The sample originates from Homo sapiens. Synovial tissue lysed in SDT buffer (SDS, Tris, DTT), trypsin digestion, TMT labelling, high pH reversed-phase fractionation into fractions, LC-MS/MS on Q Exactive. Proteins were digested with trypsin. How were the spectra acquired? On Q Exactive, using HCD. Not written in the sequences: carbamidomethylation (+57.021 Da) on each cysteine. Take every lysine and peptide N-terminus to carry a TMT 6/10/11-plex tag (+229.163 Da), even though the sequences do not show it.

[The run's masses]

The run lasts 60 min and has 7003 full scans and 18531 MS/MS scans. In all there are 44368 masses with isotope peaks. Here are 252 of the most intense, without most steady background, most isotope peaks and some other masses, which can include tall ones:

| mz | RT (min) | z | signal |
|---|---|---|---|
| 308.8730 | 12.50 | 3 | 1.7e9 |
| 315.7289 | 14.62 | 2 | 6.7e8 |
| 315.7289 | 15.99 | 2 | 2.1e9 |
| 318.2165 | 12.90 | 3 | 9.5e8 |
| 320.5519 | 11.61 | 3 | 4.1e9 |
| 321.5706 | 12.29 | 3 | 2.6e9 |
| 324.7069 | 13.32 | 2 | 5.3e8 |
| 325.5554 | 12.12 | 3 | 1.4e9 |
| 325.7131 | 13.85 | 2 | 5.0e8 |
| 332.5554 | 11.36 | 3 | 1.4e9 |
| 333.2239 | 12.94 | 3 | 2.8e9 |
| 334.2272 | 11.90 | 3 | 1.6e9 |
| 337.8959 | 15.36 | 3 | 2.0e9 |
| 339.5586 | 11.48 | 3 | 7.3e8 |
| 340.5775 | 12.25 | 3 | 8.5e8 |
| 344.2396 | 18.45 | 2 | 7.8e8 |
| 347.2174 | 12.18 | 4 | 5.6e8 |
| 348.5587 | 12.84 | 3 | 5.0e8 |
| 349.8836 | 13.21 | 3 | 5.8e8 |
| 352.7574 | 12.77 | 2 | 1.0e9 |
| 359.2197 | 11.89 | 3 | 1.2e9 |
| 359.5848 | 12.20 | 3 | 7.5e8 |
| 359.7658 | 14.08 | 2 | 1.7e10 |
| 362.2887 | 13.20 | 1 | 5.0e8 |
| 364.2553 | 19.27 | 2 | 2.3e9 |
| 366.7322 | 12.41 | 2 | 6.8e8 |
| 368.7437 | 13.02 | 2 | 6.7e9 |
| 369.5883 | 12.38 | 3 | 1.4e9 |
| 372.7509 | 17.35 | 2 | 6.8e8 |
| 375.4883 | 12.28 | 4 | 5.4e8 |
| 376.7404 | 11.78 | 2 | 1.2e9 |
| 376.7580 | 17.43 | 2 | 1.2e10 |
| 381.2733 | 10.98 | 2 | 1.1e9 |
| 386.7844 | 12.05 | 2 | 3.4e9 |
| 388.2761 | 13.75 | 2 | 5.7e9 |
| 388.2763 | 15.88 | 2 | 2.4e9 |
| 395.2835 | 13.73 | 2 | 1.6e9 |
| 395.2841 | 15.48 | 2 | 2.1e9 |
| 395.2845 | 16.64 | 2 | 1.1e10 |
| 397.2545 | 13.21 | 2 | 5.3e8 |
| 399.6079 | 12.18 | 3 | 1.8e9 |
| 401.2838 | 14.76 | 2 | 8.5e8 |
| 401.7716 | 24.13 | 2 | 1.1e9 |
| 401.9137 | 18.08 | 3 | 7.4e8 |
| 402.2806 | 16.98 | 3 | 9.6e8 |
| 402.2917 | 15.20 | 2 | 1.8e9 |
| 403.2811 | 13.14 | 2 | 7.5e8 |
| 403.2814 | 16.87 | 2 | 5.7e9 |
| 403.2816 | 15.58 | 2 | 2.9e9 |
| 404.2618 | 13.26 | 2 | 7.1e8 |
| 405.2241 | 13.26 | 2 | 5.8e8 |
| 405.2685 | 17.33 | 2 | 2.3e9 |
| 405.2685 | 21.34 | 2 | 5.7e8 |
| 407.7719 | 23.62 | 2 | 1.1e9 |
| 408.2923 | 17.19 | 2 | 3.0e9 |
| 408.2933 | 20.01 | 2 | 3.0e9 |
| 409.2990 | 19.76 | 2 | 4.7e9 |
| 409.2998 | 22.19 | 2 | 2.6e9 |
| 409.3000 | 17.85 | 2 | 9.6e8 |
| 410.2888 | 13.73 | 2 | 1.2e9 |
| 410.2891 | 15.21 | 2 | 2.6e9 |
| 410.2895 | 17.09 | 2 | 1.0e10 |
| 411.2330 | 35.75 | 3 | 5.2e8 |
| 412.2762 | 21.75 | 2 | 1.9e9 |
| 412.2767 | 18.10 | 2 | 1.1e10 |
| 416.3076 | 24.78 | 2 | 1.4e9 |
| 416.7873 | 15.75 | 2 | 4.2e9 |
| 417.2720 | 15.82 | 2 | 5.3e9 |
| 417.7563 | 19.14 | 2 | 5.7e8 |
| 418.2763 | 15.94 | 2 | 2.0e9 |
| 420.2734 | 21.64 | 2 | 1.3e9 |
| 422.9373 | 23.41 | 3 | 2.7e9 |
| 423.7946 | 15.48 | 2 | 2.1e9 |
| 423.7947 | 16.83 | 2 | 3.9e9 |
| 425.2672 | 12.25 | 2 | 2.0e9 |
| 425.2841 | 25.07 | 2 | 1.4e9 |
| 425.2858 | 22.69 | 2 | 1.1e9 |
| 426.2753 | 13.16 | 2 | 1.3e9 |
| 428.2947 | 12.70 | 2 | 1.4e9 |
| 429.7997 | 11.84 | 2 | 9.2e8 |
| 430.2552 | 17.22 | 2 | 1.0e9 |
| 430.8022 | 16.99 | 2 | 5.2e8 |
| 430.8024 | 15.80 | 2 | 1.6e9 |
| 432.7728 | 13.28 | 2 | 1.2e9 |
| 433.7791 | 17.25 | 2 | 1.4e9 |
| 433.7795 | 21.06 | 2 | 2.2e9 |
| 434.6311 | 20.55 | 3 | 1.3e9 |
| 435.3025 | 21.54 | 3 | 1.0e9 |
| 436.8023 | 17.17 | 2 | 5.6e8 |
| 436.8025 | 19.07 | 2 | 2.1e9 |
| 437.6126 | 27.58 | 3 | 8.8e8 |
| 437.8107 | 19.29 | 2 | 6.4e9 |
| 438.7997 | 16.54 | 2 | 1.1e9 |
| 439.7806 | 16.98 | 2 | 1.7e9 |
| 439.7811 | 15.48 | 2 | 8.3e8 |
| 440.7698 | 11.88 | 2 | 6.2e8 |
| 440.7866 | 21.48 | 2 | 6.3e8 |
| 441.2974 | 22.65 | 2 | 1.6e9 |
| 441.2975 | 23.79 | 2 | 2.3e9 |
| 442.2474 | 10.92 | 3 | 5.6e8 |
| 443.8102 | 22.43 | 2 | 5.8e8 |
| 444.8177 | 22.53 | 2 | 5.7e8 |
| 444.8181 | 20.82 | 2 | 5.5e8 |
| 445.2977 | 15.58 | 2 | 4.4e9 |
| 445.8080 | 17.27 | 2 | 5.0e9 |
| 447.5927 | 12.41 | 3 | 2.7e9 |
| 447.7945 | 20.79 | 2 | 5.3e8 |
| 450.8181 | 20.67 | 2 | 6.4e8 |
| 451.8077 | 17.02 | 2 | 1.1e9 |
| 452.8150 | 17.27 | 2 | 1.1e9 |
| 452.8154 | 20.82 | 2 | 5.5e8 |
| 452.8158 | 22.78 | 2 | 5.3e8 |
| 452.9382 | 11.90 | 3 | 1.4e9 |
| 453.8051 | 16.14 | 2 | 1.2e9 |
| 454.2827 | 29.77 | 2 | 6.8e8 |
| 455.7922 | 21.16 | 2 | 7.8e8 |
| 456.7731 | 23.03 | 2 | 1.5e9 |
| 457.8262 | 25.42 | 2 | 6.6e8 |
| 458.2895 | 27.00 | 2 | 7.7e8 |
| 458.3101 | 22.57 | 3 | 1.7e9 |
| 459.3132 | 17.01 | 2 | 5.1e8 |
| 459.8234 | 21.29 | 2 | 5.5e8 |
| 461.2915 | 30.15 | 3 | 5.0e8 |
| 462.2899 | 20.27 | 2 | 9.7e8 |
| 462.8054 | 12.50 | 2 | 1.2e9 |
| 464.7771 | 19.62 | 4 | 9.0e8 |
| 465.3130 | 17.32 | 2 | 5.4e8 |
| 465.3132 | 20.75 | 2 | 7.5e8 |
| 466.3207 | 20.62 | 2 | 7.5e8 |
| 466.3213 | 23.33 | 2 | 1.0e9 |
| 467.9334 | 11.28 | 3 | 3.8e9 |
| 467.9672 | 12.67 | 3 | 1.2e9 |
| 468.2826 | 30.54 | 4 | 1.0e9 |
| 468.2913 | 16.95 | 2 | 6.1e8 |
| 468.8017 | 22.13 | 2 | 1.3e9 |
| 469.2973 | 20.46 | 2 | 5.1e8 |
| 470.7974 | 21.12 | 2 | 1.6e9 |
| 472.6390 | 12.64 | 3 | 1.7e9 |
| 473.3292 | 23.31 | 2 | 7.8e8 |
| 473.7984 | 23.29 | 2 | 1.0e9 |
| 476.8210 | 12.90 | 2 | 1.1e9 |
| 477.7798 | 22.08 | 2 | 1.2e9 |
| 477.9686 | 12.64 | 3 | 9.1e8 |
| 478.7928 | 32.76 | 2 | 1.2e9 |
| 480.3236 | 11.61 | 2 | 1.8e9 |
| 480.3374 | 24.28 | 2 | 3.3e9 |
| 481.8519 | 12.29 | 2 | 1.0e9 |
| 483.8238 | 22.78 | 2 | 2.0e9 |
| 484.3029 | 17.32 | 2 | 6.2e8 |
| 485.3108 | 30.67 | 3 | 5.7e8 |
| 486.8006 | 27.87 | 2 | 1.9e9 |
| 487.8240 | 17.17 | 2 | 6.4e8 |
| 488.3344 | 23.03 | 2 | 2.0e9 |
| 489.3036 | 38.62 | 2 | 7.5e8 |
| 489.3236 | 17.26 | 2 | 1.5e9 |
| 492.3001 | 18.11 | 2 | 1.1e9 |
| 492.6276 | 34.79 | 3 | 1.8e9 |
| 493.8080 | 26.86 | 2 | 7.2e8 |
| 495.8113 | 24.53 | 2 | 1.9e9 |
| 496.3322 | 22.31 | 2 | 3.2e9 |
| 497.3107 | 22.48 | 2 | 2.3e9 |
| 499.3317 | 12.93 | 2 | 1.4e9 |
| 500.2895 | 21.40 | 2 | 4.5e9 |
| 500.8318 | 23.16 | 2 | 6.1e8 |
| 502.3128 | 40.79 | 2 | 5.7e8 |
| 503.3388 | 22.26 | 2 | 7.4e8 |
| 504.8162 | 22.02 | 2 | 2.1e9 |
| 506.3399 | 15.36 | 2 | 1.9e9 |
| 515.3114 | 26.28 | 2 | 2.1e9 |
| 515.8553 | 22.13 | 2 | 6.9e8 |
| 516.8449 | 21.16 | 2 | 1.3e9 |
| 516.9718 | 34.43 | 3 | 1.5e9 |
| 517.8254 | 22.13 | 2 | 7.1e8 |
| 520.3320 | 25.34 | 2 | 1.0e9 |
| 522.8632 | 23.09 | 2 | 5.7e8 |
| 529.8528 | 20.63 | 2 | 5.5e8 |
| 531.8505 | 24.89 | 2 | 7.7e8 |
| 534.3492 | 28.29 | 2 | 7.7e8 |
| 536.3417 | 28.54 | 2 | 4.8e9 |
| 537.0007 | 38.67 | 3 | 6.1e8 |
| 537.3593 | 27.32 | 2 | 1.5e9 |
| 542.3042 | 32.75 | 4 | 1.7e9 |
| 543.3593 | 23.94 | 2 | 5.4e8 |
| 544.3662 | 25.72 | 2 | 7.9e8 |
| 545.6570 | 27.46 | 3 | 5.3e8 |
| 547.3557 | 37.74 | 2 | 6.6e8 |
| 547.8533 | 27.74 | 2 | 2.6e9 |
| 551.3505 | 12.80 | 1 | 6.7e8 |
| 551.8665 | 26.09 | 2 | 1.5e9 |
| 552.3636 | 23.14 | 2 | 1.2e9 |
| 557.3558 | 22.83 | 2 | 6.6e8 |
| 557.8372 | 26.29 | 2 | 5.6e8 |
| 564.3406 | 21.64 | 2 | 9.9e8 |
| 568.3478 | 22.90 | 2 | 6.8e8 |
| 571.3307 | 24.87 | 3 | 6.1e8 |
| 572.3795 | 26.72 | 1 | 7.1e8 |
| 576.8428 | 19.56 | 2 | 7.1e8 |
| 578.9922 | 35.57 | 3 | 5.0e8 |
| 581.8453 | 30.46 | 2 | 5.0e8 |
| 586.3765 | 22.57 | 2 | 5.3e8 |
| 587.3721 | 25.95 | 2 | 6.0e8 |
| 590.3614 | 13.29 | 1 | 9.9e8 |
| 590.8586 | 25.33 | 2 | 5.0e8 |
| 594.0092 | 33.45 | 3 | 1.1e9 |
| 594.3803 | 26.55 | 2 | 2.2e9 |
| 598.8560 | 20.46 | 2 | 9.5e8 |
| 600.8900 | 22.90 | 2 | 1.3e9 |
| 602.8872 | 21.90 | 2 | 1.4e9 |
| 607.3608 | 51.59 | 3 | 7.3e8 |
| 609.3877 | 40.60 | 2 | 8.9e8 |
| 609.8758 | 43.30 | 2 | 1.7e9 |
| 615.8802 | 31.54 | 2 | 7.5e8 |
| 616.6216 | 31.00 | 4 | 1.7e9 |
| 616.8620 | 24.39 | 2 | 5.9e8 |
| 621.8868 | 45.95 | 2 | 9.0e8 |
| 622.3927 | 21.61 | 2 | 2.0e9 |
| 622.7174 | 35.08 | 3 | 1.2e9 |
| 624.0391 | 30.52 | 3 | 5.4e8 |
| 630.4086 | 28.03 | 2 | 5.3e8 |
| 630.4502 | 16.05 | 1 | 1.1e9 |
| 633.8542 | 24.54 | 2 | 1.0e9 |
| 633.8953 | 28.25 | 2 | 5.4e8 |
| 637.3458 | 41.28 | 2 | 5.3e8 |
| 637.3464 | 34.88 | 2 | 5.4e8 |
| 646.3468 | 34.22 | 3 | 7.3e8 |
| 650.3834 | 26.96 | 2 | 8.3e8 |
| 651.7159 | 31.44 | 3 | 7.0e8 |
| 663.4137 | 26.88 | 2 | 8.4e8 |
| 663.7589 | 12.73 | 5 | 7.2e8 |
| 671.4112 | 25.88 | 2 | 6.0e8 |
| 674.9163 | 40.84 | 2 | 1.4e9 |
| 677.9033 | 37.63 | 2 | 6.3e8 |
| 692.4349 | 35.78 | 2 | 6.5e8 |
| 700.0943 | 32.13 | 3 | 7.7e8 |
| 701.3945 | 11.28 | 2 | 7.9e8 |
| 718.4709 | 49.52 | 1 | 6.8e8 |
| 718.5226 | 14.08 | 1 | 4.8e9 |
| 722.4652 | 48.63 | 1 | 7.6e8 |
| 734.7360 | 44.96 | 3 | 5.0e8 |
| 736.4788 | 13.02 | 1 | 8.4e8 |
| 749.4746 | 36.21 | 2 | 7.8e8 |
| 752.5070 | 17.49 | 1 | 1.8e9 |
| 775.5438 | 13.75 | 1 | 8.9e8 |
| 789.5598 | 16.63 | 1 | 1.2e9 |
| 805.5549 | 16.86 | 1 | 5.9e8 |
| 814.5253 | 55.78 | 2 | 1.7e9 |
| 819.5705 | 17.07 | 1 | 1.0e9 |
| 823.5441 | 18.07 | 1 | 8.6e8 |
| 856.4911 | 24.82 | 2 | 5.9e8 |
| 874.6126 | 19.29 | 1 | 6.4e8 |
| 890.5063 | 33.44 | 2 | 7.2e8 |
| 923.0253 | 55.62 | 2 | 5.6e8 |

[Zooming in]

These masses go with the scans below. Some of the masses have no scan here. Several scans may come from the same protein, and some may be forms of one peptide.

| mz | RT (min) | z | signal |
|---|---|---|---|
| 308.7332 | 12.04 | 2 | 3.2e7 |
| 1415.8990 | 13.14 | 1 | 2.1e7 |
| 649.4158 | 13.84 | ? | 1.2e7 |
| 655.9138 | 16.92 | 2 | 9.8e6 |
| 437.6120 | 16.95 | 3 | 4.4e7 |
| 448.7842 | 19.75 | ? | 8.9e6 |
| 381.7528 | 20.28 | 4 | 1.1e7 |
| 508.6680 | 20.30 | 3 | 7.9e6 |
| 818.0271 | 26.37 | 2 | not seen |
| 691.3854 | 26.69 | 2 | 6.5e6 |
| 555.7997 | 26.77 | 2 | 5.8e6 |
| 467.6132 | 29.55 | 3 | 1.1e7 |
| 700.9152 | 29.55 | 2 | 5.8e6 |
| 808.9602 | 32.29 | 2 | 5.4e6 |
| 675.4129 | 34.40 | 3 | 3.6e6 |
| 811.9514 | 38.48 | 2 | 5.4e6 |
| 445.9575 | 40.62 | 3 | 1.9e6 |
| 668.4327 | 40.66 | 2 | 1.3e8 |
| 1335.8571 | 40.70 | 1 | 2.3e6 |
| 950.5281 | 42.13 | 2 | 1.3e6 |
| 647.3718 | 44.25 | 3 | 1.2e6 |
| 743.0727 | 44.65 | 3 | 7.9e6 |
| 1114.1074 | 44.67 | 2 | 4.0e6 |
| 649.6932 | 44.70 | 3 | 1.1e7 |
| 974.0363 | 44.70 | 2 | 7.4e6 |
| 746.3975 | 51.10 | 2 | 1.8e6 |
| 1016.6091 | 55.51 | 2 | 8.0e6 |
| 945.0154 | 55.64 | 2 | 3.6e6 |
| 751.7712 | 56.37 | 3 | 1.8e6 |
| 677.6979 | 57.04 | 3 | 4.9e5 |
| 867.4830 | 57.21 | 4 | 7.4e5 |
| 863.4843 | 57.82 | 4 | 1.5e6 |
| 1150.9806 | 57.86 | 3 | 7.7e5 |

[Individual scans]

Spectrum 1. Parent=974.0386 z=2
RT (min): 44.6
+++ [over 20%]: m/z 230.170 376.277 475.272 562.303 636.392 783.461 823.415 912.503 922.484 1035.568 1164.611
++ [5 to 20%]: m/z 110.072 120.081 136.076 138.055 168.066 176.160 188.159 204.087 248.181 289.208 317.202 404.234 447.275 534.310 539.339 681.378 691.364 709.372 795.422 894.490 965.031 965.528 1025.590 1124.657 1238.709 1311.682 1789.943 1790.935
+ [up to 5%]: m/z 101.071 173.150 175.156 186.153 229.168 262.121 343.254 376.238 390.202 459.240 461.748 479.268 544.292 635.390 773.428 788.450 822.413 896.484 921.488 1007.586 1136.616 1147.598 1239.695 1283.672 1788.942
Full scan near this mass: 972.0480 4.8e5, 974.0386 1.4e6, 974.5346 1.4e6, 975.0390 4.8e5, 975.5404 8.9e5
Candidate sequences:
1) SSASFNVIEFPYK, probability 99%
Source protein: Integrin alpha-V (ITGAV, P06756)
Fragment matches:
* 120.081 = imm F
* 136.076 = imm Y
* 230.170 = tag ion
* 262.121 = FN internal
* 289.208 = a1
* 317.202 = b1
* 376.238 = a2
* 376.277 = y1
* 390.202 = IEF internal
* 404.234 = b2
* 447.275 = a3
* 475.272 = b3
* 534.310 = a4
* 539.339 = y2
* 544.292 = b4-H2O
* 562.303 = b4
* 636.392 = y3
* 681.378 = a5
* 691.364 = b5-H2O
* 709.372 = b5
* 783.461 = y4
* 795.422 = a6
* 823.415 = b6
* 894.490 = y5-H2O
* 912.503 = y5
* 922.484 = b7
* 965.031 = precursor-H2O++
* 965.528 = precursor-NH3++
* 1007.586 = y6-H2O
* 1025.590 = y6
* 1035.568 = b8
* 1124.657 = y7
* 1136.616 = a9
* 1164.611 = b9
* 1238.709 = y8
* 1311.682 = b10

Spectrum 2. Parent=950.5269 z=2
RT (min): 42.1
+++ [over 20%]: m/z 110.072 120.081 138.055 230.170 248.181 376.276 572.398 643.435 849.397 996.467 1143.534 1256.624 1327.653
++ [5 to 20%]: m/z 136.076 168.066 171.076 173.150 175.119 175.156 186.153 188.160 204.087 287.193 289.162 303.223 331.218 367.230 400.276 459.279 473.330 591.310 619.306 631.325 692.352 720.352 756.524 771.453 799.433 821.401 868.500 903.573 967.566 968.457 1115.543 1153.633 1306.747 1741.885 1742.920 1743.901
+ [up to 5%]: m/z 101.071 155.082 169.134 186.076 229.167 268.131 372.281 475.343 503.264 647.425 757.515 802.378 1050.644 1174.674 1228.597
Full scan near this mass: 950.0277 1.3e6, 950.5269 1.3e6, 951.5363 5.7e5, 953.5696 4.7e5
Candidate sequences:
1) TQCTEFFLAPVK as its M+1 isotope, probability 99%
Source protein: Synaptopodin-2 (SYNPO2, Q9UMS6)
Fragment matches:
* 101.071 = imm Q
* 120.081 = imm F
* 230.170 = tag ion
* 303.223 = a1
* 331.218 = b1
* 376.276 = y1
* 459.279 = b2
* 475.343 = y2
* 572.398 = y3
* 591.310 = a3
* 619.306 = b3
* 643.435 = y4
* 720.352 = b4
* 756.524 = y5
* 821.401 = a5
* 849.397 = b5
* 996.467 = b6
* 1050.644 = y7
* 1115.543 = a7
* 1143.534 = b7
* 1256.624 = b8
* 1327.653 = b9

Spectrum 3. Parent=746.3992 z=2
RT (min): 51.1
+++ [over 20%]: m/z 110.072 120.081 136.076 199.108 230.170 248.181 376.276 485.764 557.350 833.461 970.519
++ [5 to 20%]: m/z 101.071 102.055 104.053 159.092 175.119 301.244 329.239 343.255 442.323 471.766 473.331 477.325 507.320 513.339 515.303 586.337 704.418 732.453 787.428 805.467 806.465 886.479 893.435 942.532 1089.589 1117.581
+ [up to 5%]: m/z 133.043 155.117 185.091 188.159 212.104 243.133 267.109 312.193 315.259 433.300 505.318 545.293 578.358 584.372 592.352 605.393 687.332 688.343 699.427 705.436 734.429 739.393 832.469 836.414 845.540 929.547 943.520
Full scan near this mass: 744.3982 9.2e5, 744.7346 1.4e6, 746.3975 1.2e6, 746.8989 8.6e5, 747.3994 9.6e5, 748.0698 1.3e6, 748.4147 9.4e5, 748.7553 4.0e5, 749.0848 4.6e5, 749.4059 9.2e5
Candidate sequences: not identified

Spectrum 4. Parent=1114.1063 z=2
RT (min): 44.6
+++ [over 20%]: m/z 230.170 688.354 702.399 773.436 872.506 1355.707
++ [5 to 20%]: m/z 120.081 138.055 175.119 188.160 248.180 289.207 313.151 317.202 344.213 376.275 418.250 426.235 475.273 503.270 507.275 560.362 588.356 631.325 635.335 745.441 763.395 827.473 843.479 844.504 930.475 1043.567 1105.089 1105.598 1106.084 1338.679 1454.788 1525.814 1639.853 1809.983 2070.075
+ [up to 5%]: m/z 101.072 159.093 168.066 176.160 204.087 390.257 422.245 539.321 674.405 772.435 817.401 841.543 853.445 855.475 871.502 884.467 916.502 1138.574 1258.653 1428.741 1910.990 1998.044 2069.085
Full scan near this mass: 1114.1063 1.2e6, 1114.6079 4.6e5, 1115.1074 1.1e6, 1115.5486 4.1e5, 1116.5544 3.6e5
Candidate sequences:
1) STGLNAVPSQILEGQWAAR, probability 99%
Source protein: Integrin alpha-V (ITGAV, P06756)
Fragment matches:
* 101.072 = imm Q
* 159.093 = imm W
* 175.119 = y1
* 230.170 = tag ion
* 289.207 = a1
* 313.151 = PSQ internal
* 317.202 = b1
* 390.257 = a2
* 418.250 = b2
* 426.235 = PSQI internal
* 475.273 = b3
* 503.270 = y4
* 539.321 = PSQIL internal
* 560.362 = a4
* 588.356 = b4
* 631.325 = y5
* 674.405 = a5
* 688.354 = y6
* 702.399 = b5
* 745.441 = a6
* 773.436 = b6
* 817.401 = y7
* 844.504 = a7
* 855.475 = b7-NH3
* 872.506 = b7
* 930.475 = y8
* 1043.567 = y9
* 1105.089 = precursor-H2O++
* 1105.598 = precursor-NH3++
* 1258.653 = y11
* 1338.679 = y12-NH3
* 1355.707 = y12
* 1454.788 = y13
* 1525.814 = y14
* 1639.853 = y15

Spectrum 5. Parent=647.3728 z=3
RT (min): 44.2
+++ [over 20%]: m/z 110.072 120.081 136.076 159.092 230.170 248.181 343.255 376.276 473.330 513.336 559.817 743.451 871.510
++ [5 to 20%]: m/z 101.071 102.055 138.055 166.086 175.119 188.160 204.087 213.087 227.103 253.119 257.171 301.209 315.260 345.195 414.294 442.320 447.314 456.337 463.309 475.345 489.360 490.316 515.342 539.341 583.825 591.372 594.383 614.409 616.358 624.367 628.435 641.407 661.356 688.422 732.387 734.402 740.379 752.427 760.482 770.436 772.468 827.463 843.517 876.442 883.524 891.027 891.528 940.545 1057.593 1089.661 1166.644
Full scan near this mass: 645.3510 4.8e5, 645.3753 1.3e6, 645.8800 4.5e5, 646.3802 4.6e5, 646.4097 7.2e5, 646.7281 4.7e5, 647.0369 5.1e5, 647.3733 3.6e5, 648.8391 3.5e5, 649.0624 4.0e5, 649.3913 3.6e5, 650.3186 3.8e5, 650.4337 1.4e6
Candidate sequences:
1) ALTLDQWLEQHK, probability 99%
Source protein: NmrA-like family domain-containing protein 1 (NMRAL1, Q9HBL8)
Fragment matches:
* 101.071 = imm Q
* 102.055 = imm E
* 110.072 = imm H
* 159.092 = imm W
* 230.170 = tag ion
* 257.171 = y2++
* 301.209 = b1
* 376.276 = y1
* 414.294 = b2
* 513.336 = y2
* 515.342 = b3
* 624.367 = y3-NH3
* 743.451 = b5
* 752.427 = y4-H2O
* 770.436 = y4
* 843.517 = a6
* 871.510 = b6
* 883.524 = y5
* 1057.593 = b7

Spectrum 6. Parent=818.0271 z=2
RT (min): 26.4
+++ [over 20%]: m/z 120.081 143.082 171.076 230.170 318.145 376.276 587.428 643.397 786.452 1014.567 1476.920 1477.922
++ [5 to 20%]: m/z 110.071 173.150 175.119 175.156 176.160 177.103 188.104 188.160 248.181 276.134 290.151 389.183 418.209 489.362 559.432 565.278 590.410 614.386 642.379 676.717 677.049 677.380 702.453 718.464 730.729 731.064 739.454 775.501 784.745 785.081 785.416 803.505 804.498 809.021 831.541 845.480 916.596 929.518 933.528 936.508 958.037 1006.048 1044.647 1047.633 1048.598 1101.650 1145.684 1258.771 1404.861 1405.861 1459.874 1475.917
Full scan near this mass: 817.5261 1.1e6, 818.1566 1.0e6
Candidate sequences:
1) KSEIQTLK as its M+1 isotope, probability 99%
Source protein: E3 ubiquitin/ISG15 ligase TRIM25 (TRIM25, Q14258)
Fragment matches:
* 230.170 = tag ion
* 376.276 = y1
* 489.362 = y2
* 559.432 = a1
* 587.428 = b1
* 590.410 = y3
* 718.464 = y4
* 775.501 = a3
* 803.505 = b3
* 809.021 = precursor-NH3++
* 831.541 = y5
* 916.596 = b4
* 1044.647 = b5
* 1047.633 = y7
* 1145.684 = b6
* 1258.771 = b7

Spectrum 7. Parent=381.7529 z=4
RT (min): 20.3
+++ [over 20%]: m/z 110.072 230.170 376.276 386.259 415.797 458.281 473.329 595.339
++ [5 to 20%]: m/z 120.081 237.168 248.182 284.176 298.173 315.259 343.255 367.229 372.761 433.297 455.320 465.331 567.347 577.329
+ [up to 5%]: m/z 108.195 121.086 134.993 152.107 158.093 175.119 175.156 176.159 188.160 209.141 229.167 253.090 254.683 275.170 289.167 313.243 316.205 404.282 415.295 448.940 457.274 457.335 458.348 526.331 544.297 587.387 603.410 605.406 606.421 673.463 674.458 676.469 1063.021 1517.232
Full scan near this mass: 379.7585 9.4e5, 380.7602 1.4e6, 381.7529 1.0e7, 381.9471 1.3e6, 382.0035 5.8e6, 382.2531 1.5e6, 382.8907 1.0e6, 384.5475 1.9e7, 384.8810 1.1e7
Candidate sequences:
1) IDHVKPK, probability 99%
Source protein: Acyl-CoA synthetase short-chain family member 3, mitochondrial (ACSS3, Q9H6R3)
Fragment matches:
* 110.072 = imm H
* 230.170 = tag ion
* 237.168 = y2++
* 289.167 = b3-H2O++
* 298.173 = b3++
* 315.259 = a1
* 343.255 = b1
* 376.276 = y1
* 415.797 = y3++
* 455.320 = y2-H2O
* 457.335 = VK internal
* 458.281 = b2
* 465.331 = y4++
* 473.329 = y2
* 567.347 = a3
* 577.329 = b3-H2O
* 595.339 = b3

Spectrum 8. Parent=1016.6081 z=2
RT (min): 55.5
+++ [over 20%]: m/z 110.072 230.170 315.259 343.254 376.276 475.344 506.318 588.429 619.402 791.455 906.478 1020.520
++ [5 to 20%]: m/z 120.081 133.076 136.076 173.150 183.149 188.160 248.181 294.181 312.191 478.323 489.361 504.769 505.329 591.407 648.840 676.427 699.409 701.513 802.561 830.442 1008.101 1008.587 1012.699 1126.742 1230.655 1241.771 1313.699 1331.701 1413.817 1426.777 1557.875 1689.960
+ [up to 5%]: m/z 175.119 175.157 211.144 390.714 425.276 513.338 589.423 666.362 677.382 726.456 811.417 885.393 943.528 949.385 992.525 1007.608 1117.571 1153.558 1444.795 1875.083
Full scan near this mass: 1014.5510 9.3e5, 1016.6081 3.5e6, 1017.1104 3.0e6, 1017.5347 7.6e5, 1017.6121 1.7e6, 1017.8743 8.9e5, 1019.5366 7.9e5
Candidate sequences:
1) IYIGDDNPLTLIVK, probability 99%
Source protein: Integrin alpha-V (ITGAV, P06756)
Fragment matches:
* 136.076 = imm Y
* 183.149 = PL-CO internal
* 211.144 = PL internal
* 230.170 = tag ion
* 294.181 = PLT-H2O internal
* 312.191 = PLT internal
* 315.259 = a1
* 343.254 = b1
* 376.276 = y1
* 425.276 = PLTL internal
* 475.344 = y2
* 478.323 = a2
* 506.318 = b2
* 588.429 = y3
* 591.407 = a3
* 619.402 = b3
* 676.427 = b4
* 701.513 = y4
* 791.455 = b5
* 802.561 = y5
* 906.478 = b6
* 992.525 = a7
* 1007.608 = precursor-H2O++
* 1008.101 = precursor-NH3++
* 1012.699 = y7
* 1020.520 = b7
* 1117.571 = b8
* 1126.742 = y8
* 1230.655 = b9
* 1241.771 = y9
* 1313.699 = b10-H2O
* 1331.701 = b10
* 1413.817 = y11
* 1426.777 = b11-H2O
* 1444.795 = b11
* 1557.875 = b12
* 1689.960 = y13

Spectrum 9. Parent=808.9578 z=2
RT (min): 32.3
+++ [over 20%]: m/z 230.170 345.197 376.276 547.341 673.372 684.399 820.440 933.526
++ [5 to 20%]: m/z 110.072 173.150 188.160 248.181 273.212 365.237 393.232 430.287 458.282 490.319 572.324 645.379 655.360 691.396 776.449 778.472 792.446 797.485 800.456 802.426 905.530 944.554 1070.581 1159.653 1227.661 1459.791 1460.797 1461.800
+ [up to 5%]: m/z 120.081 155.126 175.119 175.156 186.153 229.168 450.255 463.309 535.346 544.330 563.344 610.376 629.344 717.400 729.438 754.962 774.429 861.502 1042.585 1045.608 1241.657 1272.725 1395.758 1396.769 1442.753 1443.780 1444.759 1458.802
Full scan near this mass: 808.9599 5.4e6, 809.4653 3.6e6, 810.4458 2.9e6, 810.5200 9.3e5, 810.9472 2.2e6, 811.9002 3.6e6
Candidate sequences:
1) DINTFIHGNK, probability 90%
Source protein: Angiogenin (ANG, P03950)
Fragment matches:
* 110.072 = imm H
* 120.081 = imm F
* 230.170 = tag ion
* 345.197 = b1
* 376.276 = y1
* 430.287 = a2
* 458.282 = b2
* 490.319 = y2
* 544.330 = a3
* 547.341 = y3
* 572.324 = b3
* 645.379 = a4
* 655.360 = b4-H2O
* 673.372 = b4
* 684.399 = y4
* 792.446 = a5
* 797.485 = y5
* 800.456 = precursor-NH3++
* 802.426 = b5-H2O
* 820.440 = b5
* 905.530 = a6
* 933.526 = b6
* 944.554 = y6
* 1042.585 = a7
* 1045.608 = y7
* 1070.581 = b7
* 1159.653 = y8
* 1241.657 = b9
* 1272.725 = y9

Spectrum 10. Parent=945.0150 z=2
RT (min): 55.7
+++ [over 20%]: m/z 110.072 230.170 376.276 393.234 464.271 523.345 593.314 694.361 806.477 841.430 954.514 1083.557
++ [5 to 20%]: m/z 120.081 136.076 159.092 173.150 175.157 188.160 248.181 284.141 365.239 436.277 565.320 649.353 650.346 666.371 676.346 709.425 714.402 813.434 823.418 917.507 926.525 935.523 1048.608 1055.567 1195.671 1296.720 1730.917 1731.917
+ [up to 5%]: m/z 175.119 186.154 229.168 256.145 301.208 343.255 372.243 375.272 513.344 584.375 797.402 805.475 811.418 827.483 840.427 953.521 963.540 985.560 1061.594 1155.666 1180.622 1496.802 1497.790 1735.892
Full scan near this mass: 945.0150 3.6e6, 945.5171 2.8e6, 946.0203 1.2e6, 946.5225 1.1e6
Candidate sequences:
1) YAETFLEPWFK, probability 99%
Source protein: THUMP domain-containing protein 1 (THUMPD1, Q9NXG2)
Fragment matches:
* 120.081 = imm F
* 136.076 = imm Y
* 159.092 = imm W
* 230.170 = tag ion
* 256.145 = PW-CO internal
* 284.141 = PW internal
* 365.239 = a1
* 376.276 = y1
* 393.234 = b1
* 436.277 = a2
* 464.271 = b2
* 523.345 = y2
* 565.320 = a3
* 593.314 = b3
* 666.371 = a4
* 676.346 = b4-H2O
* 694.361 = b4
* 709.425 = y3
* 806.477 = y4
* 813.434 = a5
* 823.418 = b5-H2O
* 841.430 = b5
* 917.507 = y5-H2O
* 926.525 = a6
* 935.523 = y5
* 954.514 = b6
* 1048.608 = y6
* 1055.567 = a7
* 1083.557 = b7
* 1195.671 = y7
* 1296.720 = y8
* 1496.802 = y10

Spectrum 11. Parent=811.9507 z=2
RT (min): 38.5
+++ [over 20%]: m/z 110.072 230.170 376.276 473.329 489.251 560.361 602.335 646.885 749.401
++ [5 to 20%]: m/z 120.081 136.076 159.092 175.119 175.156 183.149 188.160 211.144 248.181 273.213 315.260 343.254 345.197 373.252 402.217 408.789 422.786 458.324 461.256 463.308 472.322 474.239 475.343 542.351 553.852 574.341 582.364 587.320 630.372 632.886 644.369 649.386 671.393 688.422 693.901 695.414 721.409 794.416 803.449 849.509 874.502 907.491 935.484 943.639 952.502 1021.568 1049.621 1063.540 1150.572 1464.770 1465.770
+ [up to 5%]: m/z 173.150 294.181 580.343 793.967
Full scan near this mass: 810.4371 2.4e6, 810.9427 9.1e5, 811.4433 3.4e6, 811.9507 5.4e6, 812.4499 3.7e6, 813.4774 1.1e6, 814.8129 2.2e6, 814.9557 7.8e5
Candidate sequences:
1) DGSLFWQSPK, probability 99%
Source protein: Ubiquitin-like modifier-activating enzyme 6 (UBA6, A0AVT1)
Fragment matches:
* 120.081 = imm F
* 159.092 = imm W
* 230.170 = tag ion
* 345.197 = b1
* 376.276 = y1
* 402.217 = b2
* 461.256 = a3
* 473.329 = y2
* 489.251 = b3
* 542.351 = y3-H2O
* 560.361 = y3
* 574.341 = a4
* 602.335 = b4
* 671.393 = y4-NH3
* 688.422 = y4
* 721.409 = a5
* 749.401 = b5
* 874.502 = y5
* 907.491 = a6
* 935.484 = b6
* 1021.568 = y6
* 1063.540 = b7
* 1150.572 = b8

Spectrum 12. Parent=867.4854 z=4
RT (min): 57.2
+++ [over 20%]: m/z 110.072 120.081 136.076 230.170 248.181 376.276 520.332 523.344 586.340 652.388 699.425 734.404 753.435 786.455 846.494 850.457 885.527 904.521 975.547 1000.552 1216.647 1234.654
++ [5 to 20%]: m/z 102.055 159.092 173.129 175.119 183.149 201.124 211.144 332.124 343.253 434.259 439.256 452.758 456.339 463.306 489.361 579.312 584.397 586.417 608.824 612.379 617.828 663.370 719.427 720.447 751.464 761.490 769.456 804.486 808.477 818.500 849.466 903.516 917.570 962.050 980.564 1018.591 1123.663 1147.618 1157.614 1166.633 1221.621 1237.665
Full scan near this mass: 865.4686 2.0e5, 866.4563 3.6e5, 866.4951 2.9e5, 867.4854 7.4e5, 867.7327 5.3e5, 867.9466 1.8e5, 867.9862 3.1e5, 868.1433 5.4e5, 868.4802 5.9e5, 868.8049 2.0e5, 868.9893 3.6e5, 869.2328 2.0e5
Candidate sequences:
1) ENILFGM(+15.99)GNPLLDISAVVDKDFLDK, probability 98%
Source protein: Adenosine kinase (ADK, P55263)
Fragment matches:
* 102.055 = imm E
* 120.081 = imm F
* 230.170 = tag ion
* 376.276 = y1
* 439.256 = PLLD internal
* 586.340 = b3
* 612.379 = y6++
* 699.425 = b4
* 719.427 = y8++
* 751.464 = y4
* 804.486 = y10++
* 818.500 = a5
* 846.494 = b5
* 849.466 = y5-NH3
* 903.516 = b6
* 904.521 = y12++
* 962.050 = y13++
* 1018.591 = y14++
* 1123.663 = y16++
* 1157.614 = b9-CH4SO
* 1221.621 = b9

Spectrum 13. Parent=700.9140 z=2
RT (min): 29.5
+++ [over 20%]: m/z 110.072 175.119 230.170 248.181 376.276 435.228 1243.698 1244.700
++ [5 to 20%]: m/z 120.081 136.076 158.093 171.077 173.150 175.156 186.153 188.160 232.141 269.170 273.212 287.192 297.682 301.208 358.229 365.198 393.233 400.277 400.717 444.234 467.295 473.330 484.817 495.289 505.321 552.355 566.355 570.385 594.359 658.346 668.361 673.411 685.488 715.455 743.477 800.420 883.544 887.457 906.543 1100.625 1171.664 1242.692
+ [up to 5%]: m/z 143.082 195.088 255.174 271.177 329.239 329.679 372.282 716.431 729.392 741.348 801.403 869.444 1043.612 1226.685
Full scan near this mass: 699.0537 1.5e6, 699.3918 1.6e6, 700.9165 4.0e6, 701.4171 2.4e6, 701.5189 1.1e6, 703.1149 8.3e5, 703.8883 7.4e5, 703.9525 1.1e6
Candidate sequences:
1) AGHYAASIIIR, probability 99%
Source protein: Adenosine kinase (ADK, P55263)
Fragment matches:
* 110.072 = imm H
* 136.076 = imm Y
* 158.093 = y1-NH3
* 175.119 = y1
* 230.170 = tag ion
* 271.177 = y2-NH3
* 273.212 = a1
* 301.208 = b1
* 358.229 = b2
* 365.198 = b5++
* 400.717 = b6++
* 435.228 = b7-H2O++
* 444.234 = b7++
* 467.295 = a3
* 495.289 = b3
* 658.346 = b4
* 729.392 = b5
* 743.477 = y7
* 800.420 = b6
* 869.444 = b7-H2O
* 887.457 = b7
* 906.543 = y8
* 1100.625 = y10

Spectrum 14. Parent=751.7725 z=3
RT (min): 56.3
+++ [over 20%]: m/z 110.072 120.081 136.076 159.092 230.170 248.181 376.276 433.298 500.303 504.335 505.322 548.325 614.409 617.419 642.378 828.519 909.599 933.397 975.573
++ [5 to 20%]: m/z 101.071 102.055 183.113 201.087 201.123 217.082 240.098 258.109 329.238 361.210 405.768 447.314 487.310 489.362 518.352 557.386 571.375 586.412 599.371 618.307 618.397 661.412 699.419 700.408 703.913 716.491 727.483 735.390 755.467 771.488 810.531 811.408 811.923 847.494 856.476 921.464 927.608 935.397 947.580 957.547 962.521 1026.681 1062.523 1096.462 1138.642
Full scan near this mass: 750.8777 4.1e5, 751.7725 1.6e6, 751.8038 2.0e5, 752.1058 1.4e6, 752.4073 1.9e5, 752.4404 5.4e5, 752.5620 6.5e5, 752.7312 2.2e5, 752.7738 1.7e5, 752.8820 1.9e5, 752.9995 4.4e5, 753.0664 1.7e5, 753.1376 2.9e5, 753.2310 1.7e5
Candidate sequences:
1) TLLVDGFYAAEQVLQK, probability 99%
Source protein: Trimethyllysine dioxygenase, mitochondrial (TMLHE, Q9NVH6)
Fragment matches:
* 101.071 = imm Q
* 102.055 = imm E
* 120.081 = imm F
* 136.076 = imm Y
* 230.170 = tag ion
* 376.276 = y1
* 487.310 = y2-NH3
* 504.335 = y2
* 557.386 = b3
* 617.419 = y3
* 716.491 = y4
* 771.488 = b5
* 947.580 = a7
* 975.573 = b7
* 1138.642 = b8

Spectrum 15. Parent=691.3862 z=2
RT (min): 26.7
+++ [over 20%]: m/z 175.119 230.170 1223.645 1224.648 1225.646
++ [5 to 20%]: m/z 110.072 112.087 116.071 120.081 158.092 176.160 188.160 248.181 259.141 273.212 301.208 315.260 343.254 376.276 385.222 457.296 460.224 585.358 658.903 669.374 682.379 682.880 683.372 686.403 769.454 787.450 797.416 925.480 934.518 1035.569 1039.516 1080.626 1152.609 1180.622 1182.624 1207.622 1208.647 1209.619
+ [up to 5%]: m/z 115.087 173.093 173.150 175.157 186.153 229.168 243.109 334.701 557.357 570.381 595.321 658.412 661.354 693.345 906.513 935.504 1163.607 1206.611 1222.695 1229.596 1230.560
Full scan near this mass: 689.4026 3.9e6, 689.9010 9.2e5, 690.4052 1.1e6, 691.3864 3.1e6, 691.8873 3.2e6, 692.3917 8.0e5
Candidate sequences:
1) LNQTTFTATR, probability 99%
Source protein: Cytochrome c oxidase subunit 2 (MT-CO2, P00403)
Fragment matches:
* 112.087 = imm R-NH3
* 120.081 = imm F
* 158.092 = y1-NH3
* 175.119 = y1
* 230.170 = tag ion
* 259.141 = y2-NH3
* 315.260 = a1
* 343.254 = b1
* 457.296 = b2
* 557.357 = a3
* 585.358 = b3
* 595.321 = y5
* 658.412 = a4
* 669.374 = b4-NH3
* 682.379 = precursor-H2O++
* 682.880 = precursor-NH3++
* 686.403 = b4
* 787.450 = b5
* 797.416 = y7
* 925.480 = y8
* 934.518 = b6
* 1035.569 = b7
* 1039.516 = y9

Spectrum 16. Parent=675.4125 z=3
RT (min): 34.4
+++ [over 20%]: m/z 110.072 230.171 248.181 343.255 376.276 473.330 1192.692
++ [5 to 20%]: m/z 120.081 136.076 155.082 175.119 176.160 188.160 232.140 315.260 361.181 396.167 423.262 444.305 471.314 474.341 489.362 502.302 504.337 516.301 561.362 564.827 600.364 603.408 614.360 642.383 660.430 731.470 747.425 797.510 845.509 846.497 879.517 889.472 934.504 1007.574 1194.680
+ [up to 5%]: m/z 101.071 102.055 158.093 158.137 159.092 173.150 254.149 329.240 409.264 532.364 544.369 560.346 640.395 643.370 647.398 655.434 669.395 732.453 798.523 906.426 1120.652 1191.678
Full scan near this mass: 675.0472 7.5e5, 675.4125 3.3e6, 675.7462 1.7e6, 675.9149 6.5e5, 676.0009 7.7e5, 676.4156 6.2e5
Candidate sequences:
1) KEEWPVPGVAPK, probability 99%
Source protein: Phostensin (PPP1R18, Q6NYC8)
Fragment matches:
* 102.055 = imm E
* 159.092 = imm W
* 230.171 = tag ion
* 376.276 = y1
* 423.262 = b3++
* 473.330 = y2
* 516.301 = b4++
* 544.369 = y3
* 564.827 = b5++
* 614.360 = b6++
* 797.510 = y6
* 845.509 = b3

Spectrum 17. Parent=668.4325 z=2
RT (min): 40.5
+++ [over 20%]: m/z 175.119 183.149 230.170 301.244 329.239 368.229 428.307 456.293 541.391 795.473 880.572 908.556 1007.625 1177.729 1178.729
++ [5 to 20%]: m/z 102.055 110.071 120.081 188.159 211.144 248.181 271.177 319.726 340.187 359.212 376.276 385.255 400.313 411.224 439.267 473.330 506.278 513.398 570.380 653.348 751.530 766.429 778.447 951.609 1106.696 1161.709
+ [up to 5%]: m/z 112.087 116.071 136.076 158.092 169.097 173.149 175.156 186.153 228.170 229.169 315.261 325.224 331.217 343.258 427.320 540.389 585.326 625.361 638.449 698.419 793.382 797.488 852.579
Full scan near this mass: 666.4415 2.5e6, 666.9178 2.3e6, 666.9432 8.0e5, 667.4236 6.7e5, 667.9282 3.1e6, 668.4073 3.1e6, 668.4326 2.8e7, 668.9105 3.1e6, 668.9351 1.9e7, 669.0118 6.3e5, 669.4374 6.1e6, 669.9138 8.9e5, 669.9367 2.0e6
Candidate sequences:
1) VVLPIEAPIR, probability 99%
Source protein: Cytochrome c oxidase subunit 2 (MT-CO2, P00403)
Fragment matches:
* 102.055 = imm E
* 112.087 = imm R-NH3
* 158.092 = y1-NH3
* 169.097 = AP internal
* 175.119 = y1
* 183.149 = LP-CO internal
* 211.144 = LP internal
* 230.170 = tag ion
* 271.177 = y2-NH3
* 301.244 = a1
* 329.239 = b1
* 340.187 = PIE internal
* 368.229 = y3-NH3
* 385.255 = y3
* 400.313 = a2
* 411.224 = PIEA internal
* 428.307 = b2
* 439.267 = y4-NH3
* 456.293 = y4
* 513.398 = a3
* 541.391 = b3
* 638.449 = b4
* 698.419 = y6
* 751.530 = b5
* 778.447 = y7-NH3
* 795.473 = y7
* 852.579 = a6
* 880.572 = b6
* 908.556 = y8
* 951.609 = b7
* 1007.625 = y9

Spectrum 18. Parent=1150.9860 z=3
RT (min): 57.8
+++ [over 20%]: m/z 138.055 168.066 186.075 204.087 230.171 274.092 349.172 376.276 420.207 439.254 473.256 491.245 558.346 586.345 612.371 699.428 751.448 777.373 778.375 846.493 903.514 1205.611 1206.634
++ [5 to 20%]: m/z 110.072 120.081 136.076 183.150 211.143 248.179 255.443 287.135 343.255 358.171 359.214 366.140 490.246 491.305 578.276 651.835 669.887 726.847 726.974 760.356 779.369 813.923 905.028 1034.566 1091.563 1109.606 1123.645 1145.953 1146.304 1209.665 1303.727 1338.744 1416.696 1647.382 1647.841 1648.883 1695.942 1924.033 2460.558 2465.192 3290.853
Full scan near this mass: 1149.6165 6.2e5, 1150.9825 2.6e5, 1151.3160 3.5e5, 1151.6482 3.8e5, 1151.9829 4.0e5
Compared with scan 12, this peptide measures about 15.98 Da lighter. Shared peaks include scan 12's b3, b4, b5, b6, y1, y4, y6++ and y16++.
Candidate sequences:
1) ENILFGMGNPLLDISAVVDKDFLDK, probability 90%
Source protein: Adenosine kinase (ADK, P55263)
Fragment matches:
* 120.081 = imm F
* 230.171 = tag ion
* 359.214 = b1
* 376.276 = y1
* 439.254 = PLLD internal
* 473.256 = b2
* 491.305 = y2
* 558.346 = a3
* 586.345 = b3
* 612.371 = y6++
* 669.887 = y7++
* 699.428 = b4
* 751.448 = y4
* 846.493 = b5
* 903.514 = b6
* 1034.566 = b7
* 1091.563 = b8
* 1123.645 = y16++
* 1205.611 = b9
* 1338.744 = y7

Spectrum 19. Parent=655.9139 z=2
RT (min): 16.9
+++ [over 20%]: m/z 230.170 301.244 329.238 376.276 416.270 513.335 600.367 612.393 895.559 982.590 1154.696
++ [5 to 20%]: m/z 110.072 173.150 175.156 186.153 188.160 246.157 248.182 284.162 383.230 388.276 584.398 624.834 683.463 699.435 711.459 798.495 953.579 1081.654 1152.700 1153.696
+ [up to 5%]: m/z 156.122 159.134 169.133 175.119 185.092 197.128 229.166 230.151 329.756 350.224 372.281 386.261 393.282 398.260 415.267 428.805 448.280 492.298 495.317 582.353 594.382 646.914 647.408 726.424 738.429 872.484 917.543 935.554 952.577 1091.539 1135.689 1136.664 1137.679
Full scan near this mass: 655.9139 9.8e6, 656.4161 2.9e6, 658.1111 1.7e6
Candidate sequences:
1) VSPVVSHK, probability 99%
Source protein: Integrin alpha-V (ITGAV, P06756)
Fragment matches:
* 110.072 = imm H
* 169.133 = PV-CO internal
* 185.092 = SP internal
* 197.128 = PV internal
* 230.170 = tag ion
* 284.162 = SPV internal
* 301.244 = a1
* 329.238 = b1
* 350.224 = y4++
* 376.276 = y1
* 383.230 = SPVV internal
* 388.276 = a2
* 398.260 = b2-H2O
* 416.270 = b2
* 448.280 = y6++
* 495.317 = b3-H2O
* 513.335 = y2
* 582.353 = y3-H2O
* 584.398 = a4
* 594.382 = b4-H2O
* 600.367 = y3
* 612.393 = b4
* 646.914 = precursor-H2O++
* 683.463 = a5
* 699.435 = y4
* 711.459 = b5
* 798.495 = b6
* 895.559 = y6
* 917.543 = b7-H2O
* 935.554 = b7
* 982.590 = y7

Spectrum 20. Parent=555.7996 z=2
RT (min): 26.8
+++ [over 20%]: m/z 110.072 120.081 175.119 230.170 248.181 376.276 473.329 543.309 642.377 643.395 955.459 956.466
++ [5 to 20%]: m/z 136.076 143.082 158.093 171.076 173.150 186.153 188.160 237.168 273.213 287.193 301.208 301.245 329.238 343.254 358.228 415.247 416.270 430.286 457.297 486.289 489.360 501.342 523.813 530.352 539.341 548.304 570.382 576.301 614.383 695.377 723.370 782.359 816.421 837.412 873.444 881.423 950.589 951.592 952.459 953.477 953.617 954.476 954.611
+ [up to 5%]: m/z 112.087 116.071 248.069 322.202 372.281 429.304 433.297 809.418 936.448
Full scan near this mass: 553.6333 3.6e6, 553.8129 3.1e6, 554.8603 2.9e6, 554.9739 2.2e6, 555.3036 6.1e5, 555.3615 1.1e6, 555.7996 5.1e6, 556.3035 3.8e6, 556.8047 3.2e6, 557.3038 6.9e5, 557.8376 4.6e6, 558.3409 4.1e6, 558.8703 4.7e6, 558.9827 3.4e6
Candidate sequences:
1) VSCFNVR, probability 99%
Source protein: Integrin alpha-V (ITGAV, P06756)
Fragment matches:
* 112.087 = imm R-NH3
* 120.081 = imm F
* 158.093 = y1-NH3
* 175.119 = y1
* 230.170 = tag ion
* 301.245 = a1
* 329.238 = b1
* 416.270 = b2
* 548.304 = a3
* 576.301 = b3
* 695.377 = a4
* 723.370 = b4
* 782.359 = y6
* 809.418 = a5
* 837.412 = b5

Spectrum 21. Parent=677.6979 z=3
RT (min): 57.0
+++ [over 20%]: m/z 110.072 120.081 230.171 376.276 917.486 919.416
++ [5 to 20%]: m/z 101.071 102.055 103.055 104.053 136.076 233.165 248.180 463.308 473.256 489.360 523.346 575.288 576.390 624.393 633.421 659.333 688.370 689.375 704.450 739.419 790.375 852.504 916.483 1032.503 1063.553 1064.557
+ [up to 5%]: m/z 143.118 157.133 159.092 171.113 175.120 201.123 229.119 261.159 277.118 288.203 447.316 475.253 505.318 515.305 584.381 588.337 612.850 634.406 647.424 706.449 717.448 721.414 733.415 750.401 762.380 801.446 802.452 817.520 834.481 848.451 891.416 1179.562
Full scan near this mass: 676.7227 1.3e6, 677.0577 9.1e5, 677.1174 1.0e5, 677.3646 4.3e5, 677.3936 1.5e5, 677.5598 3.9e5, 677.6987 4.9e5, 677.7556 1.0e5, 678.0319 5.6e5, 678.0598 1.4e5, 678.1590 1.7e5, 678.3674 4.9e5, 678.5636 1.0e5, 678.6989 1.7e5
Candidate sequences:
1) QDWMELFIDTFK, probability 90%
Source protein: Isoform 2C2A of Collagen alpha-2(VI) chain (COL6A2, P12110-2)
Fragment matches:
* 101.071 = imm Q
* 102.055 = imm E
* 104.053 = imm M
* 120.081 = imm F
* 159.092 = imm W
* 201.123 = ID-CO internal
* 229.119 = ID internal
* 230.171 = tag ion
* 233.165 = LF-CO internal
* 261.159 = LF internal
* 376.276 = y1
* 473.256 = b2
* 523.346 = y2
* 624.393 = y3
* 659.333 = b3
* 721.414 = y4-H2O
* 739.419 = y4
* 762.380 = a4
* 790.375 = b4
* 852.504 = y5
* 919.416 = b5
* 1032.503 = b6
* 1179.562 = b7
Likely co-fragmented peptide: ESEIIDFFLGASLK (3+), giving y2 489.360, b3 575.288, y3 576.390, b4 688.370, y5 704.450, b6 916.483, b7 1063.553

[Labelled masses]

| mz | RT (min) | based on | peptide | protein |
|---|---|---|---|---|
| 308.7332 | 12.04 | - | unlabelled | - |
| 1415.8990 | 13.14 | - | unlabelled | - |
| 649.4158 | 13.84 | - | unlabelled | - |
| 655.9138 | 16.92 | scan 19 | VSPVVSHK | ITGAV |
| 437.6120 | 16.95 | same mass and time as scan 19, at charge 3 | VSPVVSHK | ITGAV |
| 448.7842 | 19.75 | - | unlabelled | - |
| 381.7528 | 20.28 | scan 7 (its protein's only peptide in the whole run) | IDHVKPK | ACSS3 (rests on one peptide) |
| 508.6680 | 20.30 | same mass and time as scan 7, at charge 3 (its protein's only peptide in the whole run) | IDHVKPK | ACSS3 (rests on one peptide) |
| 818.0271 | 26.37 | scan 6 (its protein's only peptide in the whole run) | KSEIQTLK as its M+1 isotope | TRIM25 (rests on one peptide) |
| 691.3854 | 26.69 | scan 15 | LNQTTFTATR | MT-CO2 |
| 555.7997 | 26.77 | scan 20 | VSCFNVR | ITGAV |
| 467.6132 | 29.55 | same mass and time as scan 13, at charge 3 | AGHYAASIIIR | ADK |
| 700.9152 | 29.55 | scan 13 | AGHYAASIIIR | ADK |
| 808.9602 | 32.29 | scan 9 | DINTFIHGNK | ANG |
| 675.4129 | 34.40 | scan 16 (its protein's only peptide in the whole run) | KEEWPVPGVAPK | PPP1R18 (rests on one peptide) |
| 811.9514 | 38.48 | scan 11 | DGSLFWQSPK | UBA6 |
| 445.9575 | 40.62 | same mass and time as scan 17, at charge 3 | VVLPIEAPIR | MT-CO2 |
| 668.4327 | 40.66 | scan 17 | VVLPIEAPIR | MT-CO2 |
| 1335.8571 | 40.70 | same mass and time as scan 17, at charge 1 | VVLPIEAPIR | MT-CO2 |
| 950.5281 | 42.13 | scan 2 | TQCTEFFLAPVK as its M+1 isotope | SYNPO2 |
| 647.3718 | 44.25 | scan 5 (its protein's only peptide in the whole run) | ALTLDQWLEQHK | NMRAL1 (rests on one peptide) |
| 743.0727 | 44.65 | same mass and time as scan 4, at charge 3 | STGLNAVPSQILEGQWAAR | ITGAV |
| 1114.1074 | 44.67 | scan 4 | STGLNAVPSQILEGQWAAR | ITGAV |
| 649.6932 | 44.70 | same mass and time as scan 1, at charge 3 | SSASFNVIEFPYK | ITGAV |
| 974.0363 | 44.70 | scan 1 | SSASFNVIEFPYK | ITGAV |
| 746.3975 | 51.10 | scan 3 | unlabelled | - |
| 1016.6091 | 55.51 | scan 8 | IYIGDDNPLTLIVK | ITGAV |
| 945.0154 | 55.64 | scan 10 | YAETFLEPWFK | THUMPD1 |
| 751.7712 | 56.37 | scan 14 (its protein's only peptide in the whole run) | TLLVDGFYAAEQVLQK | TMLHE (rests on one peptide) |
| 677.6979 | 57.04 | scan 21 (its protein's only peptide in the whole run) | QDWMELFIDTFK | COL6A2 (rests on one peptide) |
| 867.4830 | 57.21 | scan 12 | ENILFGM(+15.99)GNPLLDISAVVDKDFLDK | ADK |
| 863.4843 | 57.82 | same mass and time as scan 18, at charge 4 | ENILFGMGNPLLDISAVVDKDFLDK | ADK |
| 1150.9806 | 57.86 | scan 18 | ENILFGMGNPLLDISAVVDKDFLDK | ADK |

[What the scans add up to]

- Scans 1, 4, 8, 19 and 20: 5 peptides of Integrin alpha-V (ITGAV, P06756). These scans cover residues 410-428, 500-506, 647-660, 756-763 and 952-964 of its 1048 residues.
- Scans 12, 13 and 18: 2 peptides of Adenosine kinase (ADK, P55263). These scans cover residues 23-47 and 339-349 of its 362 residues.
- Scans 15 and 17: 2 peptides of Cytochrome c oxidase subunit 2 (MT-CO2, P00403). These scans cover residues 142-151 and 179-188 of its 227 residues.